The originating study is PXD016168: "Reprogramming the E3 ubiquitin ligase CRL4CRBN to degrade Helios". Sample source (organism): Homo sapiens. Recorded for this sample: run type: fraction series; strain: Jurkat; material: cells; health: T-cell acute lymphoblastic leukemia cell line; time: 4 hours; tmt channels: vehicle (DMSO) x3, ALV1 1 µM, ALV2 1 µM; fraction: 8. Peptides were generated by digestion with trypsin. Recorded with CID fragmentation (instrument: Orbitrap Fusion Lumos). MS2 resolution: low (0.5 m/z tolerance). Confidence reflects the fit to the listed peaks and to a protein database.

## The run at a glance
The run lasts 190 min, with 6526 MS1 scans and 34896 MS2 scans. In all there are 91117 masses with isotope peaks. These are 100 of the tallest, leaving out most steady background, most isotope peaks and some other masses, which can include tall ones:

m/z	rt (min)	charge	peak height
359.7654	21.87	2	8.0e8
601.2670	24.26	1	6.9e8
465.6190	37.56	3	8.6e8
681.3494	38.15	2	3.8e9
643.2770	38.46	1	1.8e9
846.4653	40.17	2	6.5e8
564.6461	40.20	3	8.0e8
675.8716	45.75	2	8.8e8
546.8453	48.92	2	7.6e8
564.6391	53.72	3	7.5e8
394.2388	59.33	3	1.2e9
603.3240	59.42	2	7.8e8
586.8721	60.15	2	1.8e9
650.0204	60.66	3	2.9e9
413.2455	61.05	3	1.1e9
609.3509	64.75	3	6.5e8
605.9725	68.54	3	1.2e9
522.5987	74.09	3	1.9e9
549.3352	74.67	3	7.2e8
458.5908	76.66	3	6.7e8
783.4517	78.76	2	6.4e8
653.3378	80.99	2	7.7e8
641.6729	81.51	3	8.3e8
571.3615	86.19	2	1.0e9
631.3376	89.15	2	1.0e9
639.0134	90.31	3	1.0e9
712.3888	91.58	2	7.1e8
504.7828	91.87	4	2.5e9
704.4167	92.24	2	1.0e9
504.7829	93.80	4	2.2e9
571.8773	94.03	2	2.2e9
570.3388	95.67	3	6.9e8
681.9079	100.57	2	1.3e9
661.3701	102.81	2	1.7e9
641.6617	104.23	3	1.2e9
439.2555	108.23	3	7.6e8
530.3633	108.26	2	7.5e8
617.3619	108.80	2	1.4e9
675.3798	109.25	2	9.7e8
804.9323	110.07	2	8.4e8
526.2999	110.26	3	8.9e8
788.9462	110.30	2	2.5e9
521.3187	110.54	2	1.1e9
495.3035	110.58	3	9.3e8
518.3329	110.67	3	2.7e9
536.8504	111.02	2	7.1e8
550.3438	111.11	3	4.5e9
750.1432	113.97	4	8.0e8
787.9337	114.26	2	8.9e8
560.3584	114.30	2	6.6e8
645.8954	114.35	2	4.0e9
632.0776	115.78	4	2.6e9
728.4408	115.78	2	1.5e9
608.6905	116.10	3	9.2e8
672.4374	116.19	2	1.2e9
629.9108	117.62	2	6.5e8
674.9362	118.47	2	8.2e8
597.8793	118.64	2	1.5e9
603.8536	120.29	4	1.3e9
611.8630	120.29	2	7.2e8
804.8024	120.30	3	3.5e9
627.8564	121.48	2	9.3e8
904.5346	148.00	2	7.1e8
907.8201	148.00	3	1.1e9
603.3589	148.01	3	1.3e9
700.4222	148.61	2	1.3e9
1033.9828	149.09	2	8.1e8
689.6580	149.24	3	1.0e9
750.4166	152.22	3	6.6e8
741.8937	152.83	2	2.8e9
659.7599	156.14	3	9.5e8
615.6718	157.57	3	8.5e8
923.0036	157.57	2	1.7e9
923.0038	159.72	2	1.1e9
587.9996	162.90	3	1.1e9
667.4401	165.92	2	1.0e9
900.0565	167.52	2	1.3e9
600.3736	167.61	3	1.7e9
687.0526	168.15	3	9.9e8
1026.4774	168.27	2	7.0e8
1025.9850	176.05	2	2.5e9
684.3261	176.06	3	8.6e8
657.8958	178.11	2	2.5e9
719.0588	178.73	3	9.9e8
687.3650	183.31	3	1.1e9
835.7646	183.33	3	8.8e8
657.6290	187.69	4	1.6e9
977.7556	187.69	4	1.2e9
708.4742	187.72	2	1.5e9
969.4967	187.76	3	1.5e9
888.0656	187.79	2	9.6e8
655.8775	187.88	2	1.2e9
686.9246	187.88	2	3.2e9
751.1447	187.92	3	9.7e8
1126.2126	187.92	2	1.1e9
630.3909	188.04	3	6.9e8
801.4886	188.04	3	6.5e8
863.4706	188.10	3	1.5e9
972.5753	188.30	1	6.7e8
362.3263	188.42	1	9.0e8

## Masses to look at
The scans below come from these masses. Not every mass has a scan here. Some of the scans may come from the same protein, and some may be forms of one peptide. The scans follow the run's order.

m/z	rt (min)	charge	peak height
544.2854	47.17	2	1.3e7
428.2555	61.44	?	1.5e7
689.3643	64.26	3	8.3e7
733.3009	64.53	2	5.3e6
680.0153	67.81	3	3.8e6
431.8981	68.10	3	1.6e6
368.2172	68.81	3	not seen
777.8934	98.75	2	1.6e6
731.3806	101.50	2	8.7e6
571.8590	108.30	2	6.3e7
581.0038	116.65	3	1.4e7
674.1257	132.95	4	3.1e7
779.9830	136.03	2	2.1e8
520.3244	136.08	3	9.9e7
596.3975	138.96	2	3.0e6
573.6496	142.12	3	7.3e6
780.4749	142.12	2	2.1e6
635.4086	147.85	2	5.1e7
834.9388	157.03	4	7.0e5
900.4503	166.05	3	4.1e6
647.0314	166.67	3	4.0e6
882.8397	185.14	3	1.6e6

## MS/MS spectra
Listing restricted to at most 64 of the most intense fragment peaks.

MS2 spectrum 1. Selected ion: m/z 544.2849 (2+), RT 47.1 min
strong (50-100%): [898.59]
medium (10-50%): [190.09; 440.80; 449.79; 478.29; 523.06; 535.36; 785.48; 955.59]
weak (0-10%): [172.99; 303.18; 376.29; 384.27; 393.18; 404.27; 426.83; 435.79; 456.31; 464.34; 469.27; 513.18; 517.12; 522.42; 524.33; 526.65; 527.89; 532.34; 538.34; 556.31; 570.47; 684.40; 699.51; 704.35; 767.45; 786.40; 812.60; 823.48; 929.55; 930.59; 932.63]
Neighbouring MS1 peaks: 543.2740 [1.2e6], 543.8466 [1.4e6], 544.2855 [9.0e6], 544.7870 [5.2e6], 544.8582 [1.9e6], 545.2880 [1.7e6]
Matched peaks: y2 +GN (190.09); y3 +I (303.18); y4 +T (404.27); y5 +Q (532.34); b1 +[+229.1629]-Y (393.18); b3 +YQ (684.40); b4 +T (785.48); b5 +I (898.59); b6 +G (955.59); b2-H2O (538.34); b4-H2O (767.45); precursor-H2O++ (535.36); b4 isotope (786.40)
Peptide matches:
1. [+229.1629]-YYQTIGN	0.99

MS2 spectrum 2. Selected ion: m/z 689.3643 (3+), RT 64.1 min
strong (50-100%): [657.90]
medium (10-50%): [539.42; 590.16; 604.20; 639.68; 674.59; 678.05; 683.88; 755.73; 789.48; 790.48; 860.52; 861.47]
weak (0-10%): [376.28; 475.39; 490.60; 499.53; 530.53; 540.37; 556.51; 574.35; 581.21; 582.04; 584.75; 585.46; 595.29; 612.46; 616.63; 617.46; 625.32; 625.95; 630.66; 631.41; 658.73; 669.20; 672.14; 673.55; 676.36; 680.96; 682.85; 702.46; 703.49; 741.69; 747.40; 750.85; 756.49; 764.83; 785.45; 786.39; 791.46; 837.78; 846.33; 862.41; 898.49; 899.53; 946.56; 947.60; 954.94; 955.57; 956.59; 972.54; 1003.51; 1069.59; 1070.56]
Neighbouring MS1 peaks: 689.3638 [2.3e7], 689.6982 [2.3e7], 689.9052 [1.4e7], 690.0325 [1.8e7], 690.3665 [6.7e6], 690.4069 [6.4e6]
Against scan 1, this peptide measures about 978.52 Da heavier. The peaks in common include that scan's b4, b5 and b6.
Matched peaks: y1 +K[+229.1629] (376.28); y2 +Y (539.42); y3 +Y (702.46); y4 +S (789.48); y5 +A (860.52); b4 (785.45); b5 +I (898.49); b6 +G (955.57); b7 +N (1069.59); b8++ +H (604.20); b9++ +A (639.68); y2 isotope (540.37)
Peptide matches:
1. [+229.1629]-YYQTIGNHASYYK[+229.1629]	0.99

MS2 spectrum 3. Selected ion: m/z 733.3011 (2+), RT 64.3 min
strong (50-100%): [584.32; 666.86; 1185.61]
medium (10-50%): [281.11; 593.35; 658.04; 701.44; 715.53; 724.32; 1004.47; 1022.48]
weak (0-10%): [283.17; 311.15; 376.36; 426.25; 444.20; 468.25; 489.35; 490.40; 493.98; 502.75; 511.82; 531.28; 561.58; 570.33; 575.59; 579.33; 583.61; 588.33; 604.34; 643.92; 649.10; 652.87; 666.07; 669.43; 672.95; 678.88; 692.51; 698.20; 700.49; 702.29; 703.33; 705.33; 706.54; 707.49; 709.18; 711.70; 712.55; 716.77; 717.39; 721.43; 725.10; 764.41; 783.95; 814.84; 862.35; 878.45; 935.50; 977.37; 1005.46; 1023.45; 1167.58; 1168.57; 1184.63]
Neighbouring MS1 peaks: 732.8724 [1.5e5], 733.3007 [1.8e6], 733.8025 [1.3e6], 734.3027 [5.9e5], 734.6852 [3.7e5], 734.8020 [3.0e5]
Matched peaks: y2 +FD (281.11); y3 +Y (444.20); y4 +S (531.28); y5 +G (588.33); y7 +C[+57.0215]N (862.35); y8 +D (977.37); b2 +[+229.1629]-C[+57.0215]V (489.35); b3 +D (604.34); b4 +C[+57.0215] (764.41); b5 +N (878.45); b6 +G (935.50); b7 +S (1022.48); b8 +Y (1185.61); y5-H2O (570.33); b7-H2O (1004.47); b8-H2O (1167.58); b8-NH3 (1168.57); precursor-H2O++ (724.32); b2 isotope (490.40); b7 isotope (1023.45)
Peptide matches:
1. [+229.1629]-C[+57.0215]VDC[+57.0215]NGSYFD	0.99

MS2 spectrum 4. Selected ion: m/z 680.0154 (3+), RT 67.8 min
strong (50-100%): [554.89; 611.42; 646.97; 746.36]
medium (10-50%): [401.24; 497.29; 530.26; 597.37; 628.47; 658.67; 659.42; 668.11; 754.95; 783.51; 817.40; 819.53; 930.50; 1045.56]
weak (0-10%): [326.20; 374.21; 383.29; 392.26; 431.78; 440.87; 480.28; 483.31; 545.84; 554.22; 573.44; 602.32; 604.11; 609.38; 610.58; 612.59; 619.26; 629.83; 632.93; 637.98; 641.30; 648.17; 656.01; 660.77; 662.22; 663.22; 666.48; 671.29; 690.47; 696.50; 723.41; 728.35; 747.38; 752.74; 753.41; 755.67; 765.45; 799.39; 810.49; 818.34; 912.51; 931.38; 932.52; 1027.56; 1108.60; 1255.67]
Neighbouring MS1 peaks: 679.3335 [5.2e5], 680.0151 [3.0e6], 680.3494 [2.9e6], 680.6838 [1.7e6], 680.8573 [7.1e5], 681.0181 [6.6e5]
Matched peaks: y3 +PER (401.24); y4 +E (530.26); y5 +E (659.42); y6 +S (746.36); y7 +A (817.40); y8 +L (930.50); y9 +D (1045.56); y11 +PL (1255.67); y11++ (628.47); b2 +[+229.1629]-IH (480.28); b3 +E (609.38); b4 +S (696.50); b5 +S (783.51); b5++ (392.26); b6++ +P (440.87); b7++ +L (497.29); b8 +D (1108.60); b8++ (554.89); b9++ +L (611.42); b10++ +A (646.97); b11++ +S (690.47); b12++ +E (754.95); b13++ +E (819.53); b15++ +PE (932.52); y6-H2O (728.35); y7-H2O (799.39); y8-H2O (912.51); b5-H2O (765.45); b8-H2O++ (545.84); b13-H2O++ (810.49); y6 isotope (747.38); y7 isotope (818.34); y8 isotope (931.38)
Peptide matches:
1. [+229.1629]-IHESSPLDLASEEPER	0.99

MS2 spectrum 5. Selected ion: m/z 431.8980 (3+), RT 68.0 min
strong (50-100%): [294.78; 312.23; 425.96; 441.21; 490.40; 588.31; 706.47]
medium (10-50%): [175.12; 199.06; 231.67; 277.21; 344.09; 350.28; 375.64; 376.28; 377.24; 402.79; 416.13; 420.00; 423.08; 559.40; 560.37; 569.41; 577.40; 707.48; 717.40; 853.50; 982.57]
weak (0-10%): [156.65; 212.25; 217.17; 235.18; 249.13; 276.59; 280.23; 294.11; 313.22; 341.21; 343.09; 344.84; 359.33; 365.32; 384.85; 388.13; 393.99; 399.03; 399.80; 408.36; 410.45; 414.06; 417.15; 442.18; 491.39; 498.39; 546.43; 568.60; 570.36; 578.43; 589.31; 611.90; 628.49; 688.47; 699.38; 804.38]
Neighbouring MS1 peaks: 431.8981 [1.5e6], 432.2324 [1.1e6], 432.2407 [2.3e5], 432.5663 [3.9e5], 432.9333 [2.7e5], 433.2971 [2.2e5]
Matched peaks: y1 +R (175.12); y2 +H (312.23); y2++ (156.65); y3 +E (441.21); y4 +F (588.31); y4++ (294.78); y5 +E (717.40); y5++ (359.33); y6 +S (804.38); y6++ (402.79); b1 +[+229.1629]-F (377.24); b2 +I (490.40); b3 +S (577.40); b4 +E (706.47); b5 +F (853.50); b6 +E (982.57); y5-H2O (699.38); y5-H2O++ (350.28); b3-H2O (559.40); b4-H2O (688.47); precursor-H2O+++ (425.96); y3 isotope (442.18); b2 isotope (491.39); b3 isotope (578.43); y4 isotope (589.31); b4 isotope (707.48)
Peptide matches:
1. [+229.1629]-FISEFEHR	0.99

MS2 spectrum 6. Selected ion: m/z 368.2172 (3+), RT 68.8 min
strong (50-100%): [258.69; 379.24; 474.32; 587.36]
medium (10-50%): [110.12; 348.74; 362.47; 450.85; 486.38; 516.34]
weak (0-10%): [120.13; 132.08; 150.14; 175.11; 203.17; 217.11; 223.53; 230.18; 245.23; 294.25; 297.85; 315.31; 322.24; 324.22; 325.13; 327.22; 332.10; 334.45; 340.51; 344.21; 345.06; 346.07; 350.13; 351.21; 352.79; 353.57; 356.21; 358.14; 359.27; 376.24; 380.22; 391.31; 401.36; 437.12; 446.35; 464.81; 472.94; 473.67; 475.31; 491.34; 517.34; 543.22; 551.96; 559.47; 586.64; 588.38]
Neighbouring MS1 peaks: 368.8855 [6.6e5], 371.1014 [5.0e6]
Matched peaks: y1 +R (175.11); y2 +F (322.24); y3 +G (379.24); y4 +H (516.34); y4++ (258.69); y5++ +L (315.31); b2 +[+229.1629]-PF (474.32); b3 +L (587.36); b5++ +HG (391.31); a2 (446.35); a3 (559.47); precursor-H2O+++ (362.47); Imm-H (110.12); y3 isotope (380.22); b2 isotope (475.31); y4 isotope (517.34); b3 isotope (588.38)
Peptide matches:
1. [+229.1629]-PFLHGFR	0.99

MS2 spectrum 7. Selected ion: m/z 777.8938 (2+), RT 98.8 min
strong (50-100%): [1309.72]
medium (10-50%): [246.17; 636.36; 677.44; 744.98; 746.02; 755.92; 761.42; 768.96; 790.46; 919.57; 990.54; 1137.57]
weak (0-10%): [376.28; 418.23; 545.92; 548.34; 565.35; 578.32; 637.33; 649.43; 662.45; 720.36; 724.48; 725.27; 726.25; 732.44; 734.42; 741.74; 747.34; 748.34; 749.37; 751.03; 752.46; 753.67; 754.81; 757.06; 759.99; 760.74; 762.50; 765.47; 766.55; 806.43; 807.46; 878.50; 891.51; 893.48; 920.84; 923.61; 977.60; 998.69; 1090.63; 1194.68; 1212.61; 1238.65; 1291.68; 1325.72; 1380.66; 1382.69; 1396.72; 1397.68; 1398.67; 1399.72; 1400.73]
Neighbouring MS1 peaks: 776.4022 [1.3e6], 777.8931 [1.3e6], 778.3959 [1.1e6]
Matched peaks: y2 +AR (246.17); y5 +FGN[+0.9840] (565.35); y6 +A (636.36); y7 +E (765.47); y8 +L (878.50); y9 +V (977.60); y10 +C[+57.0215] (1137.57); y11 +T (1238.65); b3 +[+229.1629]-STC[+57.0215] (578.32); b4 +V (677.44); b5 +L (790.46); b6 +E (919.57); b7 +A (990.54); b9 +FG (1194.68); b10 +N[+0.9840] (1309.72); b11 +A (1380.66); y5-NH3 (548.34); y7-H2O (747.34); b10-H2O (1291.68); a4 (649.43); a6 (891.51); precursor-H2O++ (768.96); y6 isotope (637.33); y7 isotope (766.55)
Peptide matches:
1. [+229.1629]-STC[+57.0215]VLEAFGN[+0.9840]AR	0.99

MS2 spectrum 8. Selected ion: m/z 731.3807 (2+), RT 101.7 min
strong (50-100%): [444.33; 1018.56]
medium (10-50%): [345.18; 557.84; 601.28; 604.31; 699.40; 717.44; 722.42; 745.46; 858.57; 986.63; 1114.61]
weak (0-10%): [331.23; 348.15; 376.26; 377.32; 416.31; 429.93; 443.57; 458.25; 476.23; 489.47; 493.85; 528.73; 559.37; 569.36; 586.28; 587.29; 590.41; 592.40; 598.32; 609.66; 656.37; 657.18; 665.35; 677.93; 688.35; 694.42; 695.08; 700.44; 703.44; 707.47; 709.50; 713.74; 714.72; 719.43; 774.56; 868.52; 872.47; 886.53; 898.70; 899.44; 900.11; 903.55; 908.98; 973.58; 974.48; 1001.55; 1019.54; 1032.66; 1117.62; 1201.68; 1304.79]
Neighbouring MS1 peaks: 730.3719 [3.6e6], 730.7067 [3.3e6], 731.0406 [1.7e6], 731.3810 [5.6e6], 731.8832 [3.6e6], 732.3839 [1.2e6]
Matched peaks: y3 +SQN (348.15); y4 +Q (476.23); y5 +Q (604.31); y6 +L (717.44); y9 +PGF (1018.56); y10 +V (1117.62); b1 +[+229.1629]-D (345.18); b2 +V (444.33); b4 +PG (598.32); b5 +F (745.46); b6 +L (858.57); b7 +Q (986.63); b8 +Q (1114.61); b9 +S (1201.68); y3-NH3 (331.23); y4-H2O (458.25); y5-H2O (586.28); y6-H2O (699.40); y8-H2O (903.55); y9-NH3 (1001.55); a2 (416.31); precursor-H2O++ (722.42); y9 isotope (1019.54)
Peptide matches:
1. [+229.1629]-DVPGFLQQSQN	0.99

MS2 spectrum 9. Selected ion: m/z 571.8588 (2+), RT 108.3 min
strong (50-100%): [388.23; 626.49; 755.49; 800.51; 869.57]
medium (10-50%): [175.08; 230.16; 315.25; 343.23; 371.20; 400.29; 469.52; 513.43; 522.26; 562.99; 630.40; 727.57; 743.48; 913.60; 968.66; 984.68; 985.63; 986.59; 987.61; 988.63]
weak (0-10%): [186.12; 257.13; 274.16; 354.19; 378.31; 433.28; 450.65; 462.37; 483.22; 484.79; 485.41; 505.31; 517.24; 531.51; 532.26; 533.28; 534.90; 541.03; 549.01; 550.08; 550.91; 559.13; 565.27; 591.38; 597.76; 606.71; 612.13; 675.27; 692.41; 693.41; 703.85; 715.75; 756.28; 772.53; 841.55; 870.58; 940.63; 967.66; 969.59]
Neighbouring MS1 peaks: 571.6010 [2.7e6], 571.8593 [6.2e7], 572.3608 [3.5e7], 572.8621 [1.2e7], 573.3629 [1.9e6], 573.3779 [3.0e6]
Matched peaks: y1 +R (175.08); y2 +V (274.16); y3 +N (388.23); y4 +E (517.24); y5 +L (630.40); y6 +L (743.48); y7 +G (800.51); b1 +[+229.1629]-L (343.23); b2 +G (400.29); b3 +L (513.43); b4 +L (626.49); b5 +E (755.49); b6 +N (869.57); b7 +V (968.66); y2-NH3 (257.13); y3-NH3 (371.20); a1 (315.25); a3 (485.41); a5 (727.57); a6 (841.55); a7 (940.63); precursor-H2O++ (562.99); b6 isotope (870.58); b7 isotope (969.59)
Peptide matches:
1. [+229.1629]-LGLLENVR	0.99

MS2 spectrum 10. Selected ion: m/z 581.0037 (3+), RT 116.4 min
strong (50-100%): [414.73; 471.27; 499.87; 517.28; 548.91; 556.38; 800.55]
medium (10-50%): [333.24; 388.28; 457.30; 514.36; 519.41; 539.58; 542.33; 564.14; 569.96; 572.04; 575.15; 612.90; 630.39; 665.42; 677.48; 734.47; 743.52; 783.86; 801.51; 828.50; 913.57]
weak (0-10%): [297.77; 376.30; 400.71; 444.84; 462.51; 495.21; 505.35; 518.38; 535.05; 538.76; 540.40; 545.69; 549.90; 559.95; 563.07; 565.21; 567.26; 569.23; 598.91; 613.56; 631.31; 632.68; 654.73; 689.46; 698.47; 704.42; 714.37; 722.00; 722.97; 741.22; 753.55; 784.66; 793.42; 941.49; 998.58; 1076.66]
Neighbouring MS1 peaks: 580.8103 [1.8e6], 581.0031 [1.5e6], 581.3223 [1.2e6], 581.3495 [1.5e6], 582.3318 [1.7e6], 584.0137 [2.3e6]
Relative to scan 9, this peptide measures about 598.29 Da heavier. Shared peaks include that scan's y3, y4, y5, y6 and y7. Shifted by that mass: scan 9's b1 to 941.49 (b6 here), b2 to 998.58 (b7 here).
Matched peaks: y3 +NVR (388.28); y4 +E (517.28); y5 +L (630.39); y6 +L (743.52); y7 +G (800.55); y7++ (400.71); y8 +L (913.57); y8++ (457.30); y9 +Y (1076.66); y9++ (538.76); b2 +[+229.1629]-HQ (495.21); b3++ +V (297.77); b4 +A (665.42); b4++ (333.24); b5 +Y (828.50); b5++ (414.73); b6 +L (941.49); b6++ (471.27); b7 +G (998.58); b7++ (499.87); b8++ +L (556.38); b9++ +L (612.90); b10++ +E (677.48); b11++ +N (734.47); b12++ +V (783.86); precursor-H2O+++ (575.15); y4 isotope (518.38); y5 isotope (631.31); y7 isotope (801.51)
Peptide matches:
1. [+229.1629]-HQVAYLGLLENVR	0.99

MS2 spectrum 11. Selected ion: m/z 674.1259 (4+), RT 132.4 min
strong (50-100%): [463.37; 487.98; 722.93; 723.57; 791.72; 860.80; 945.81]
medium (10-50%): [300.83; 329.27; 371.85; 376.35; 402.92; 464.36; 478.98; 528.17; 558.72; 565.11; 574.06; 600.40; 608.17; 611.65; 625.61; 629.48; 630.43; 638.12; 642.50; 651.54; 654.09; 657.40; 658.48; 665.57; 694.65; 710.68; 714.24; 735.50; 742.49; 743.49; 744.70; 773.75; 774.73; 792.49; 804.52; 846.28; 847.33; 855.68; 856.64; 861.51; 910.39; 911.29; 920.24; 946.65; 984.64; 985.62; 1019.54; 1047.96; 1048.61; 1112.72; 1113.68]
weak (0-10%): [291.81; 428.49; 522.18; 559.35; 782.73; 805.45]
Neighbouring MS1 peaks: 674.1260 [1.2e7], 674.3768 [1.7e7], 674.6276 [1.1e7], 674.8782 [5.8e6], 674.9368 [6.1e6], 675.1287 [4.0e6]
Matched peaks: y1 +K[+229.1629] (376.35); y2 +S (463.37); y3 +H (600.40); y3++ (300.83); y4 +G (657.40); y4++ (329.27); y5 +F (804.52); y5++ (402.92); y7++ +VA (487.98); y9++ +GD (574.06); y10++ +Q (638.12); y11++ +L (694.65); y12++ +G (722.93); y13++ +H (791.72); y13+++ (528.17); y15++ +EQ (920.24); b5 (629.48); b6 +L (742.49); b8 +LE (984.64); b9 +Q (1112.72); b10++ +H (625.61); b11++ +G (654.09); b12++ +L (710.68); b13++ +Q (774.73); b15++ +GD (860.80); b16++ +V (910.39); b17++ +A (945.81); b19++ +FG (1047.96); y14++ or b7 (855.68); y2 isotope (464.36); b5 isotope (630.43); y4 isotope (658.48); b6 isotope (743.49); b8 isotope (985.62); b9 isotope (1113.68)
Peptide matches:
1. [+229.1629]-AAVSALLEQHGLQGDVAFGHSK[+229.1629]	0.99

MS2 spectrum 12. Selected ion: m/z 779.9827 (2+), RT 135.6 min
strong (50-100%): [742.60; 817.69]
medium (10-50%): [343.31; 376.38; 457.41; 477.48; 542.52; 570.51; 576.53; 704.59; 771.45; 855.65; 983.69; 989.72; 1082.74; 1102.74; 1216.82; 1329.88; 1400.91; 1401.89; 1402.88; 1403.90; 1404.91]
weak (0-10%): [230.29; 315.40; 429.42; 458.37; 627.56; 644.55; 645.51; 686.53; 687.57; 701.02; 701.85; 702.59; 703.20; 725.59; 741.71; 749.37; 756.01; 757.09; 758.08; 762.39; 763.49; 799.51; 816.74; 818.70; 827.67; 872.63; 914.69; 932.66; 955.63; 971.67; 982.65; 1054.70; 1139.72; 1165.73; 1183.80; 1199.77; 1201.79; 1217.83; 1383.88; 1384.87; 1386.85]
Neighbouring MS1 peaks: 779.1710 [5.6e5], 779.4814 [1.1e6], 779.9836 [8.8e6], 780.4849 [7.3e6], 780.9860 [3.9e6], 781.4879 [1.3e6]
Matched peaks: y1 +K[+229.1629] (376.38); y2 +T (477.48); y3 +V (576.53); y4 +Q (704.59); y5 +L (817.69); y6 +D (932.66); y7 +G (989.72); y8 +I (1102.74); y9 +N (1216.82); b1 +[+229.1629]-L (343.31); b2 +N (457.41); b3 +I (570.51); b4 +G (627.56); b5 +D (742.60); b6 +L (855.65); b7 +Q (983.69); b8 +V (1082.74); b9 +T (1183.80); y4-H2O (686.53); y4-NH3 (687.57); y5-H2O (799.51); y6-H2O (914.69); y7-H2O (971.67); y9-NH3 (1199.77); b5-NH3 (725.59); b9-H2O (1165.73); a1 (315.40); a2 (429.42); a3 (542.52); a6 (827.67); a7 (955.63); a8 (1054.70); b2 isotope (458.37); y5 isotope (818.70); y9 isotope (1217.83)
Peptide matches:
1. [+229.1629]-LNIGDLQVTK[+229.1629]	0.99

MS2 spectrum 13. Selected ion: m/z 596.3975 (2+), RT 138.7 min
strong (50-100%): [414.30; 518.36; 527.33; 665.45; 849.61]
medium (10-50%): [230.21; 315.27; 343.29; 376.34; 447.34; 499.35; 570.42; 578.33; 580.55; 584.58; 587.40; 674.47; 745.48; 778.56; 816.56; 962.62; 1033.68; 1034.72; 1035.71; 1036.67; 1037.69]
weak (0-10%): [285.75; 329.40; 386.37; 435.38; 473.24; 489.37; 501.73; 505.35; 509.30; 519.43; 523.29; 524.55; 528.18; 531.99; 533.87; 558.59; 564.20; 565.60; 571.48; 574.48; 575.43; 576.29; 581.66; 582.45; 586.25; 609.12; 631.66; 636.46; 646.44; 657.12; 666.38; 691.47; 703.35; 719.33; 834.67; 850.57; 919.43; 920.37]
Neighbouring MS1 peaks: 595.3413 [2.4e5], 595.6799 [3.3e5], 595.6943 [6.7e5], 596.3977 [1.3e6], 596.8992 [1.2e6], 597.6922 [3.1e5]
Matched peaks: y1 +K[+229.1629] (376.34); y2 +A (447.34); y3 +A (518.36); y4 +F (665.45); y5 +L (778.56); y6 +A (849.61); b1 +[+229.1629]-L (343.29); b2 +A (414.30); b3 +L (527.33); b4 +F (674.47); b5 +A (745.48); b6 +A (816.56); b3-H2O (509.30); a1 (315.27); a2 (386.37); a3 (499.35); a4 (646.44); precursor-H2O++ (587.40); y3 isotope (519.43); b3 isotope (528.18); y4 isotope (666.38); y6 isotope (850.57)
Peptide matches:
1. [+229.1629]-LALFAAK[+229.1629]	0.99

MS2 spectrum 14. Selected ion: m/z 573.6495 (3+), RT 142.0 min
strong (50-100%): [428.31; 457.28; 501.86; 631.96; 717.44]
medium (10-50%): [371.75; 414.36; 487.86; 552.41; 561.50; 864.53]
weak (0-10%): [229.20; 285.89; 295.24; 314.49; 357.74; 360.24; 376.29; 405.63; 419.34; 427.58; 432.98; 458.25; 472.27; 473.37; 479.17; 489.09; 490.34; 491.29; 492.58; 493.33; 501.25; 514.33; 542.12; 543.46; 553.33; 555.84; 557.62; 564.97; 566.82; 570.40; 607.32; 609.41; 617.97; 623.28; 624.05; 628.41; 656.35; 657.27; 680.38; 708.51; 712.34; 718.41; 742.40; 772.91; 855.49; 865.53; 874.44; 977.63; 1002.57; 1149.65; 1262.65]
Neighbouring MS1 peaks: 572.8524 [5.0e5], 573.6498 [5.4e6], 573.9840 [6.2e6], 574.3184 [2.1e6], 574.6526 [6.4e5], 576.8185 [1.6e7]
Matched peaks: y4 (360.24); y5 +P (457.28); y7 +FL (717.44); y8 +F (864.53); y9 +L (977.63); b2 +[+229.1629]-FH (514.33); b5 +GGN (742.40); b5++ (371.75); b6 +L (855.49); b6++ (428.31); b7 +F (1002.57); b7++ (501.86); b8 +F (1149.65); b9++ +L (631.96); y6-H2O (552.41); y5 isotope (458.25); y7 isotope (718.41); y8 isotope (865.53)
Peptide matches:
1. [+229.1629]-FHGGNLFFLPGGAR	0.99

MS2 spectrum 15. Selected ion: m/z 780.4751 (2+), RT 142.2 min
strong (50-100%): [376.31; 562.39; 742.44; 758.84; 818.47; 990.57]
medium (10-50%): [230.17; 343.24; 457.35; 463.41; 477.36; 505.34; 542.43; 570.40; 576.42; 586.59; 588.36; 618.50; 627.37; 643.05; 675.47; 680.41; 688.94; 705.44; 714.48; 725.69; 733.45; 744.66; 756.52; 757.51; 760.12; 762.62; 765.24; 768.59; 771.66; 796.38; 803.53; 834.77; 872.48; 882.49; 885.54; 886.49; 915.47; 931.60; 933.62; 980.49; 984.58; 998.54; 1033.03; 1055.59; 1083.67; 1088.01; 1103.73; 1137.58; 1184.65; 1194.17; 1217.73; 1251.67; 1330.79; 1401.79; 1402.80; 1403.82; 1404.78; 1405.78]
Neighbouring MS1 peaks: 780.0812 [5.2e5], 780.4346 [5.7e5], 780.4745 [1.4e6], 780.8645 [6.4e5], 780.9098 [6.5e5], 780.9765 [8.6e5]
Relative to scan 12, this peptide measures about 0.98 Da heavier. Recurring here: scan 12's b1, b2, b3, b4, b5, y1, y2 and y3.
Matched peaks: y1 +K[+229.1629] (376.31); y2 +T (477.36); y3 +V (576.42); y4 +Q[+0.9840] (705.44); y5 +L (818.47); y6 +D (933.62); y7 +G (990.57); y8 +I (1103.73); y9 +N (1217.73); b1 +[+229.1629]-L (343.24); b2 +N (457.35); b3 +I (570.40); b4 +G (627.37); b5 +D (742.44); b7 +LQ[+0.9840] (984.58); b8 +V (1083.67); b9 +T (1184.65); a3 (542.43); a5 (714.48); precursor-H2O++ (771.66)
Peptide matches:
1. [+229.1629]-LNIGDLQ[+0.9840]VTK[+229.1629]	0.99

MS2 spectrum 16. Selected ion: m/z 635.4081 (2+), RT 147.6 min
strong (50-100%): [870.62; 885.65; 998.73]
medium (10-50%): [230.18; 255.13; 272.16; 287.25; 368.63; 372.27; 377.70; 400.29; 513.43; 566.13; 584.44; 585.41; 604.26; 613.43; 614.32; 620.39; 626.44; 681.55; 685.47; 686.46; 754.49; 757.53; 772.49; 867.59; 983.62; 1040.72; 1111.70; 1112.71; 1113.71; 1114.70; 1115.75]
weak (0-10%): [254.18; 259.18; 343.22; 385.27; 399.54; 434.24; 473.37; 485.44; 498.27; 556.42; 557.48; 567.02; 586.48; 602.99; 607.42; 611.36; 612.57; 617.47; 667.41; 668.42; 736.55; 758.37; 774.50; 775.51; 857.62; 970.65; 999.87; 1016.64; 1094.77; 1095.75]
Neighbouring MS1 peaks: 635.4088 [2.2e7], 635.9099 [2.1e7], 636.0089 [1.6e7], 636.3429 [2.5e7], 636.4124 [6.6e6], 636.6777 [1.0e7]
Matched peaks: y2 +PR (272.16); y3 +L (385.27); y4 +L (498.27); y5 +S (585.41); y6 +T (686.46); y7 +A (757.53); y8 +L (870.62); y9 +L (983.62); b1 +[+229.1629]-G (287.25); b2 +L (400.29); b3 +L (513.43); b4 +A (584.44); b5 +T (685.47); b6 +S (772.49); b7 +L (885.65); b8 +L (998.73); b9 +P (1095.75); y2-H2O (254.18); y2-NH3 (255.13); b5-H2O (667.41); b6-H2O (754.49); b7-H2O (867.59); a1 (259.18); a2 (372.27); a3 (485.44); a4 (556.42); a7 (857.62); precursor-H2O++ (626.44); y5 isotope (586.48); y7 isotope (758.37); b8 isotope (999.87)
Peptide matches:
1. [+229.1629]-GLLATSLLPR	0.99

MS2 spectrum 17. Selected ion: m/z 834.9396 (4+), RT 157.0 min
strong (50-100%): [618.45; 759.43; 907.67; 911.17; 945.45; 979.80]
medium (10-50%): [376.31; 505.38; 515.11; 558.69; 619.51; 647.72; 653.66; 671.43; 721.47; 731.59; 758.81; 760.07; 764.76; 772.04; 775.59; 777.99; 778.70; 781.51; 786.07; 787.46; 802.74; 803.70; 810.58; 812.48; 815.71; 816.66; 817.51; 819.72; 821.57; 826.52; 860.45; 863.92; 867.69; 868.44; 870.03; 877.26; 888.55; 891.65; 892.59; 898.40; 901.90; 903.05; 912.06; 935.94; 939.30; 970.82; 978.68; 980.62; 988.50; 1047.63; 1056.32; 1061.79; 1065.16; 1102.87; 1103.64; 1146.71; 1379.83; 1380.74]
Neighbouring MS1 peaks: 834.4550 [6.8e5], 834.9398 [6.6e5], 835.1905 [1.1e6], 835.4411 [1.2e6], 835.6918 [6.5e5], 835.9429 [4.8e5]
Matched peaks: y1 +K[+229.1629] (376.31); y2 +E (505.38); y3 +L (618.45); y4 +I (731.59); y5 +C[+57.0215] (891.65); y6 +S (978.68); y13++ (867.69); y14++ +S (911.17); y15++ +H (979.80); y15+++ (653.66); y18+++ +YGL (764.76); b5 (775.59); b6 +L (888.55); b7 +G (945.45); b11 (1379.83); b13++ +HS (802.74); b16++ +SEG (939.30); b20+++ (787.46); b19-H2O++ (1102.87); y24+++ or y15-H2O++ (970.82); y3 isotope (619.51); y5 isotope (892.59)
Peptide matches:
1. [+229.1629]-VVSPYLGTYGLHSSEGPFTHSC[+57.0215]ILEK[+229.1629]	0.99

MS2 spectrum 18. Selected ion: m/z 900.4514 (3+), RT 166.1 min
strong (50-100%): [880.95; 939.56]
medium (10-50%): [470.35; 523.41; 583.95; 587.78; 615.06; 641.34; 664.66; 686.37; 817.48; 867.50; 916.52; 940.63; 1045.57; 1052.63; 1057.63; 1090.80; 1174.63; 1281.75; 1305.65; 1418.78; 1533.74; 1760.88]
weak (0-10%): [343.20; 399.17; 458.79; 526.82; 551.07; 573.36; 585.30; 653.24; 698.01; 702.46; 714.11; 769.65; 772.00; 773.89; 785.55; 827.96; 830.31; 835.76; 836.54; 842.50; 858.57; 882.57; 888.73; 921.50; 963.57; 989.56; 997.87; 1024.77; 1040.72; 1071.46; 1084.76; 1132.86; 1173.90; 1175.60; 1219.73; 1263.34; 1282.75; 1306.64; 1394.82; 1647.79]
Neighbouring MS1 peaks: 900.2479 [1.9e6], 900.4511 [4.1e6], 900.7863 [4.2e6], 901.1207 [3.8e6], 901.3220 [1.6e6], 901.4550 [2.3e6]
Matched peaks: y3 +HSR (399.17); y5 +SV (585.30); y6 +T (686.37); y7 +V (785.55); y8 +G (842.50); y9 +P (939.56); y9++ (470.35); y10 +L (1052.63); y10++ (526.82); y11++ +N (583.95); y12 +N[+0.9840] (1281.75); y12++ (641.34); y13 +L (1394.82); y13++ (698.01); y15++ +EM (827.96); b3 +[+229.1629]-ETI (573.36); b4 +E (702.46); b5 +D (817.48); b6 +V (916.52); b6++ (458.79); b7 +E (1045.57); b7++ (523.41); b8 +E (1174.63); b9 +M (1305.65); b10 +L (1418.78); b11 +N[+0.9840] (1533.74); b12 +N (1647.79); b13 +L (1760.88); b13++ (880.95); b20++ (1219.73); b21++ +S (1263.34); y9-H2O (921.50); y9 isotope (940.63); b8 isotope (1175.60); y12 isotope (1282.75); b9 isotope (1306.64)
Peptide matches:
1. [+229.1629]-ETIEDVEEMLN[+0.9840]NLPGVTSVHSR	0.85
2. [+229.1629]-ETIEDVEEMLNN[+0.9840]LPGVTSVHSR	0.10
The peaks do not settle the modification site.

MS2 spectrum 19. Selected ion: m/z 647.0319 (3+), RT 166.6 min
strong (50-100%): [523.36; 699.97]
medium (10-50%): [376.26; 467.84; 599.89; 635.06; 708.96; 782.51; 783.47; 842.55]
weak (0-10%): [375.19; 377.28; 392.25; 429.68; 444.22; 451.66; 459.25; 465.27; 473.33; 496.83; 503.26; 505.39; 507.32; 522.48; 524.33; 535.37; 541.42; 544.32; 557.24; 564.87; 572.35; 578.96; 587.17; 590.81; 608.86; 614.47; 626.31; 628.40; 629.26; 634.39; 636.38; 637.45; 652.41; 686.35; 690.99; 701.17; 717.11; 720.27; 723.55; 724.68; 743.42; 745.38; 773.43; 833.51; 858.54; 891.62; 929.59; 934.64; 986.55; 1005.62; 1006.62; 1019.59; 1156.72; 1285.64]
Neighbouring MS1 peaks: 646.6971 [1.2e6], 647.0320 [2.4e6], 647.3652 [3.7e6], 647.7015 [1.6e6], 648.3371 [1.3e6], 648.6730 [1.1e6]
Matched peaks: y1 +K[+229.1629] (376.26); y2 +F (523.36); y3 +L (636.38); y4 +S (723.55); b5 (743.42); b6 +V (842.55); b7 +S (929.59); b7++ (465.27); b8 +G (986.55); b9++ +T (544.32); b10++ +E (608.86); b11++ +S (652.41); b12++ +L (708.96); b13++ +F (782.51); y2-H2O (505.39); y7-H2O++ (496.83); b4-H2O (626.31); b9-H2O++ (535.37); b10-H2O++ (599.89); b11-H2O (1285.64); b12-H2O++ (699.97); b13-H2O++ (773.43); a2 (444.22); y1 isotope (377.28); y2 isotope (524.33); y4 isotope (724.68)
Peptide matches:
1. [+229.1629]-LEGDVVSGTESLFK[+229.1629]	0.99

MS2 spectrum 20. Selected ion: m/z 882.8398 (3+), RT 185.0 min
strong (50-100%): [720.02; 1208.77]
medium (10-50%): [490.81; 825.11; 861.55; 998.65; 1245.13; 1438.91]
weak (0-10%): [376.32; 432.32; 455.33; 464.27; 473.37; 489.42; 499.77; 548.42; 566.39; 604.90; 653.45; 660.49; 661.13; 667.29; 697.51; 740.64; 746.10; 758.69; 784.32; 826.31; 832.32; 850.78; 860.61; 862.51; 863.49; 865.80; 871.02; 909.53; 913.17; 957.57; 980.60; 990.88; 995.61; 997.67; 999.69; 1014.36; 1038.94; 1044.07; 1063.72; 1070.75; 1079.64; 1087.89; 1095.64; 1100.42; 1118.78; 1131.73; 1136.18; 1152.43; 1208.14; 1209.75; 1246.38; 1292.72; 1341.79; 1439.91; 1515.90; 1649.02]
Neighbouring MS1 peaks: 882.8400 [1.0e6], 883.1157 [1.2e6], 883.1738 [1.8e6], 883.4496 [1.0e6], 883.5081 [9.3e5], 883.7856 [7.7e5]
Matched peaks: y1 +K[+229.1629] (376.32); y2 +L (489.42); y8 (1131.73); y8++ (566.39); y10 +PL (1341.79); y11 +P (1438.91); y11++ (720.02); y13 +PL (1649.02); y13++ (825.11); y14++ +A (860.61); b2 +[+229.1629]-TT (432.32); b5 +PPA (697.51); b8 +ETA (998.65); b9 +P (1095.64); b10 +L (1208.77); b10++ (604.90); b11++ +P (653.45); b13 +PL (1515.90); b19++ (1079.64); b20++ +L (1136.18); b7-H2O (909.53); b8-H2O (980.60); b8-H2O++ (490.81); b19-H2O++ (1070.75); b8 isotope (999.69); b10 isotope (1209.75); y11 isotope (1439.91)
Peptide matches:
1. [+229.1629]-TTPPAETAPLPPLPESESLLK[+229.1629]	0.99

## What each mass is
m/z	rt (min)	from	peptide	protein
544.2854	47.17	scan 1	[+229.1629]-YYQTIGN	PSMD13
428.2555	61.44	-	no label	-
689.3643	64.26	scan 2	[+229.1629]-YYQTIGNHASYYK[+229.1629]	PSMD13
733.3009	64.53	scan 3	[+229.1629]-C[+57.0215]VDC[+57.0215]NGSYFD	SETMAR
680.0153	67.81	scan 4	[+229.1629]-IHESSPLDLASEEPER	ASB6
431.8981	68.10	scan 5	[+229.1629]-FISEFEHR	PSMD13
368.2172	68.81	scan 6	[+229.1629]-PFLHGFR	ASB6
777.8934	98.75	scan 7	[+229.1629]-STC[+57.0215]VLEAFGN[+0.9840]AR	MYO1G
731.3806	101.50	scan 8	[+229.1629]-DVPGFLQQSQN	PSMD13
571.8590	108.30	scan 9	[+229.1629]-LGLLENVR	MYO1G (or a close relative)
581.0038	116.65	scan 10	[+229.1629]-HQVAYLGLLENVR	MYO1G
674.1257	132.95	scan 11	[+229.1629]-AAVSALLEQHGLQGDVAFGHSK[+229.1629]	MYO1G
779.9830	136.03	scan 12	[+229.1629]-LNIGDLQVTK[+229.1629]	PSMD13
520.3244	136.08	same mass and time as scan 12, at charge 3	[+229.1629]-LNIGDLQVTK[+229.1629]	PSMD13
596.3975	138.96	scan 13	[+229.1629]-LALFAAK[+229.1629]	SETMAR
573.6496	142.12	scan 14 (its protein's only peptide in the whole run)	[+229.1629]-FHGGNLFFLPGGAR	GFER (rests on one peptide)
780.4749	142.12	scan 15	[+229.1629]-LNIGDLQ[+0.9840]VTK[+229.1629]	PSMD13
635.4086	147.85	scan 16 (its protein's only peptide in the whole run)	[+229.1629]-GLLATSLLPR	RPAP1 (rests on one peptide)
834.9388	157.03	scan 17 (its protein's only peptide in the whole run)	[+229.1629]-VVSPYLGTYGLHSSEGPFTHSC[+57.0215]ILEK[+229.1629]	PRR5 (rests on one peptide)
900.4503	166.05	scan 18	[+229.1629]-ETIEDVEEMLN[+0.9840]NLPGVTSVHSR (site uncertain)	PSMD13
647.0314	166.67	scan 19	[+229.1629]-LEGDVVSGTESLFK[+229.1629]	ZNF142
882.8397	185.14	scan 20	[+229.1629]-TTPPAETAPLPPLPESESLLK[+229.1629]	ZNF142

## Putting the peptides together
- Scans 1, 2, 5, 8, 12, 15 and 18: 6 peptides of 26S proteasome non-ATPase regulatory subunit 13 (PSMD13, Q9UNM6). These scans cover residues 3-13, 63-70, 123-154 and 162-174 of its 376 residues.
- Scans 3 and 13: 2 peptides of Histone-lysine N-methyltransferase SETMAR (SETMAR, Q53H47). These scans cover residues 244-250 and 675-684 of its 684 residues.
- Scans 4 and 6: 2 peptides of Ankyrin repeat and SOCS box protein 6 (ASB6, Q9NWX5). These scans cover residues 2-8 and 135-150 of its 421 residues.
- Scans 7, 9, 10 and 11: 4 peptides of Unconventional myosin-Ig (MYO1G, B0I1T2). These scans cover residues 141-152, 620-632 and 669-690 of its 1018 residues. 1 of the peptides could also come from a close relative.
- Scans 19 and 20: 2 peptides of Zinc finger protein 142 (ZNF142, P52746). These scans cover residues 148-161 and 785-805 of its 1687 residues.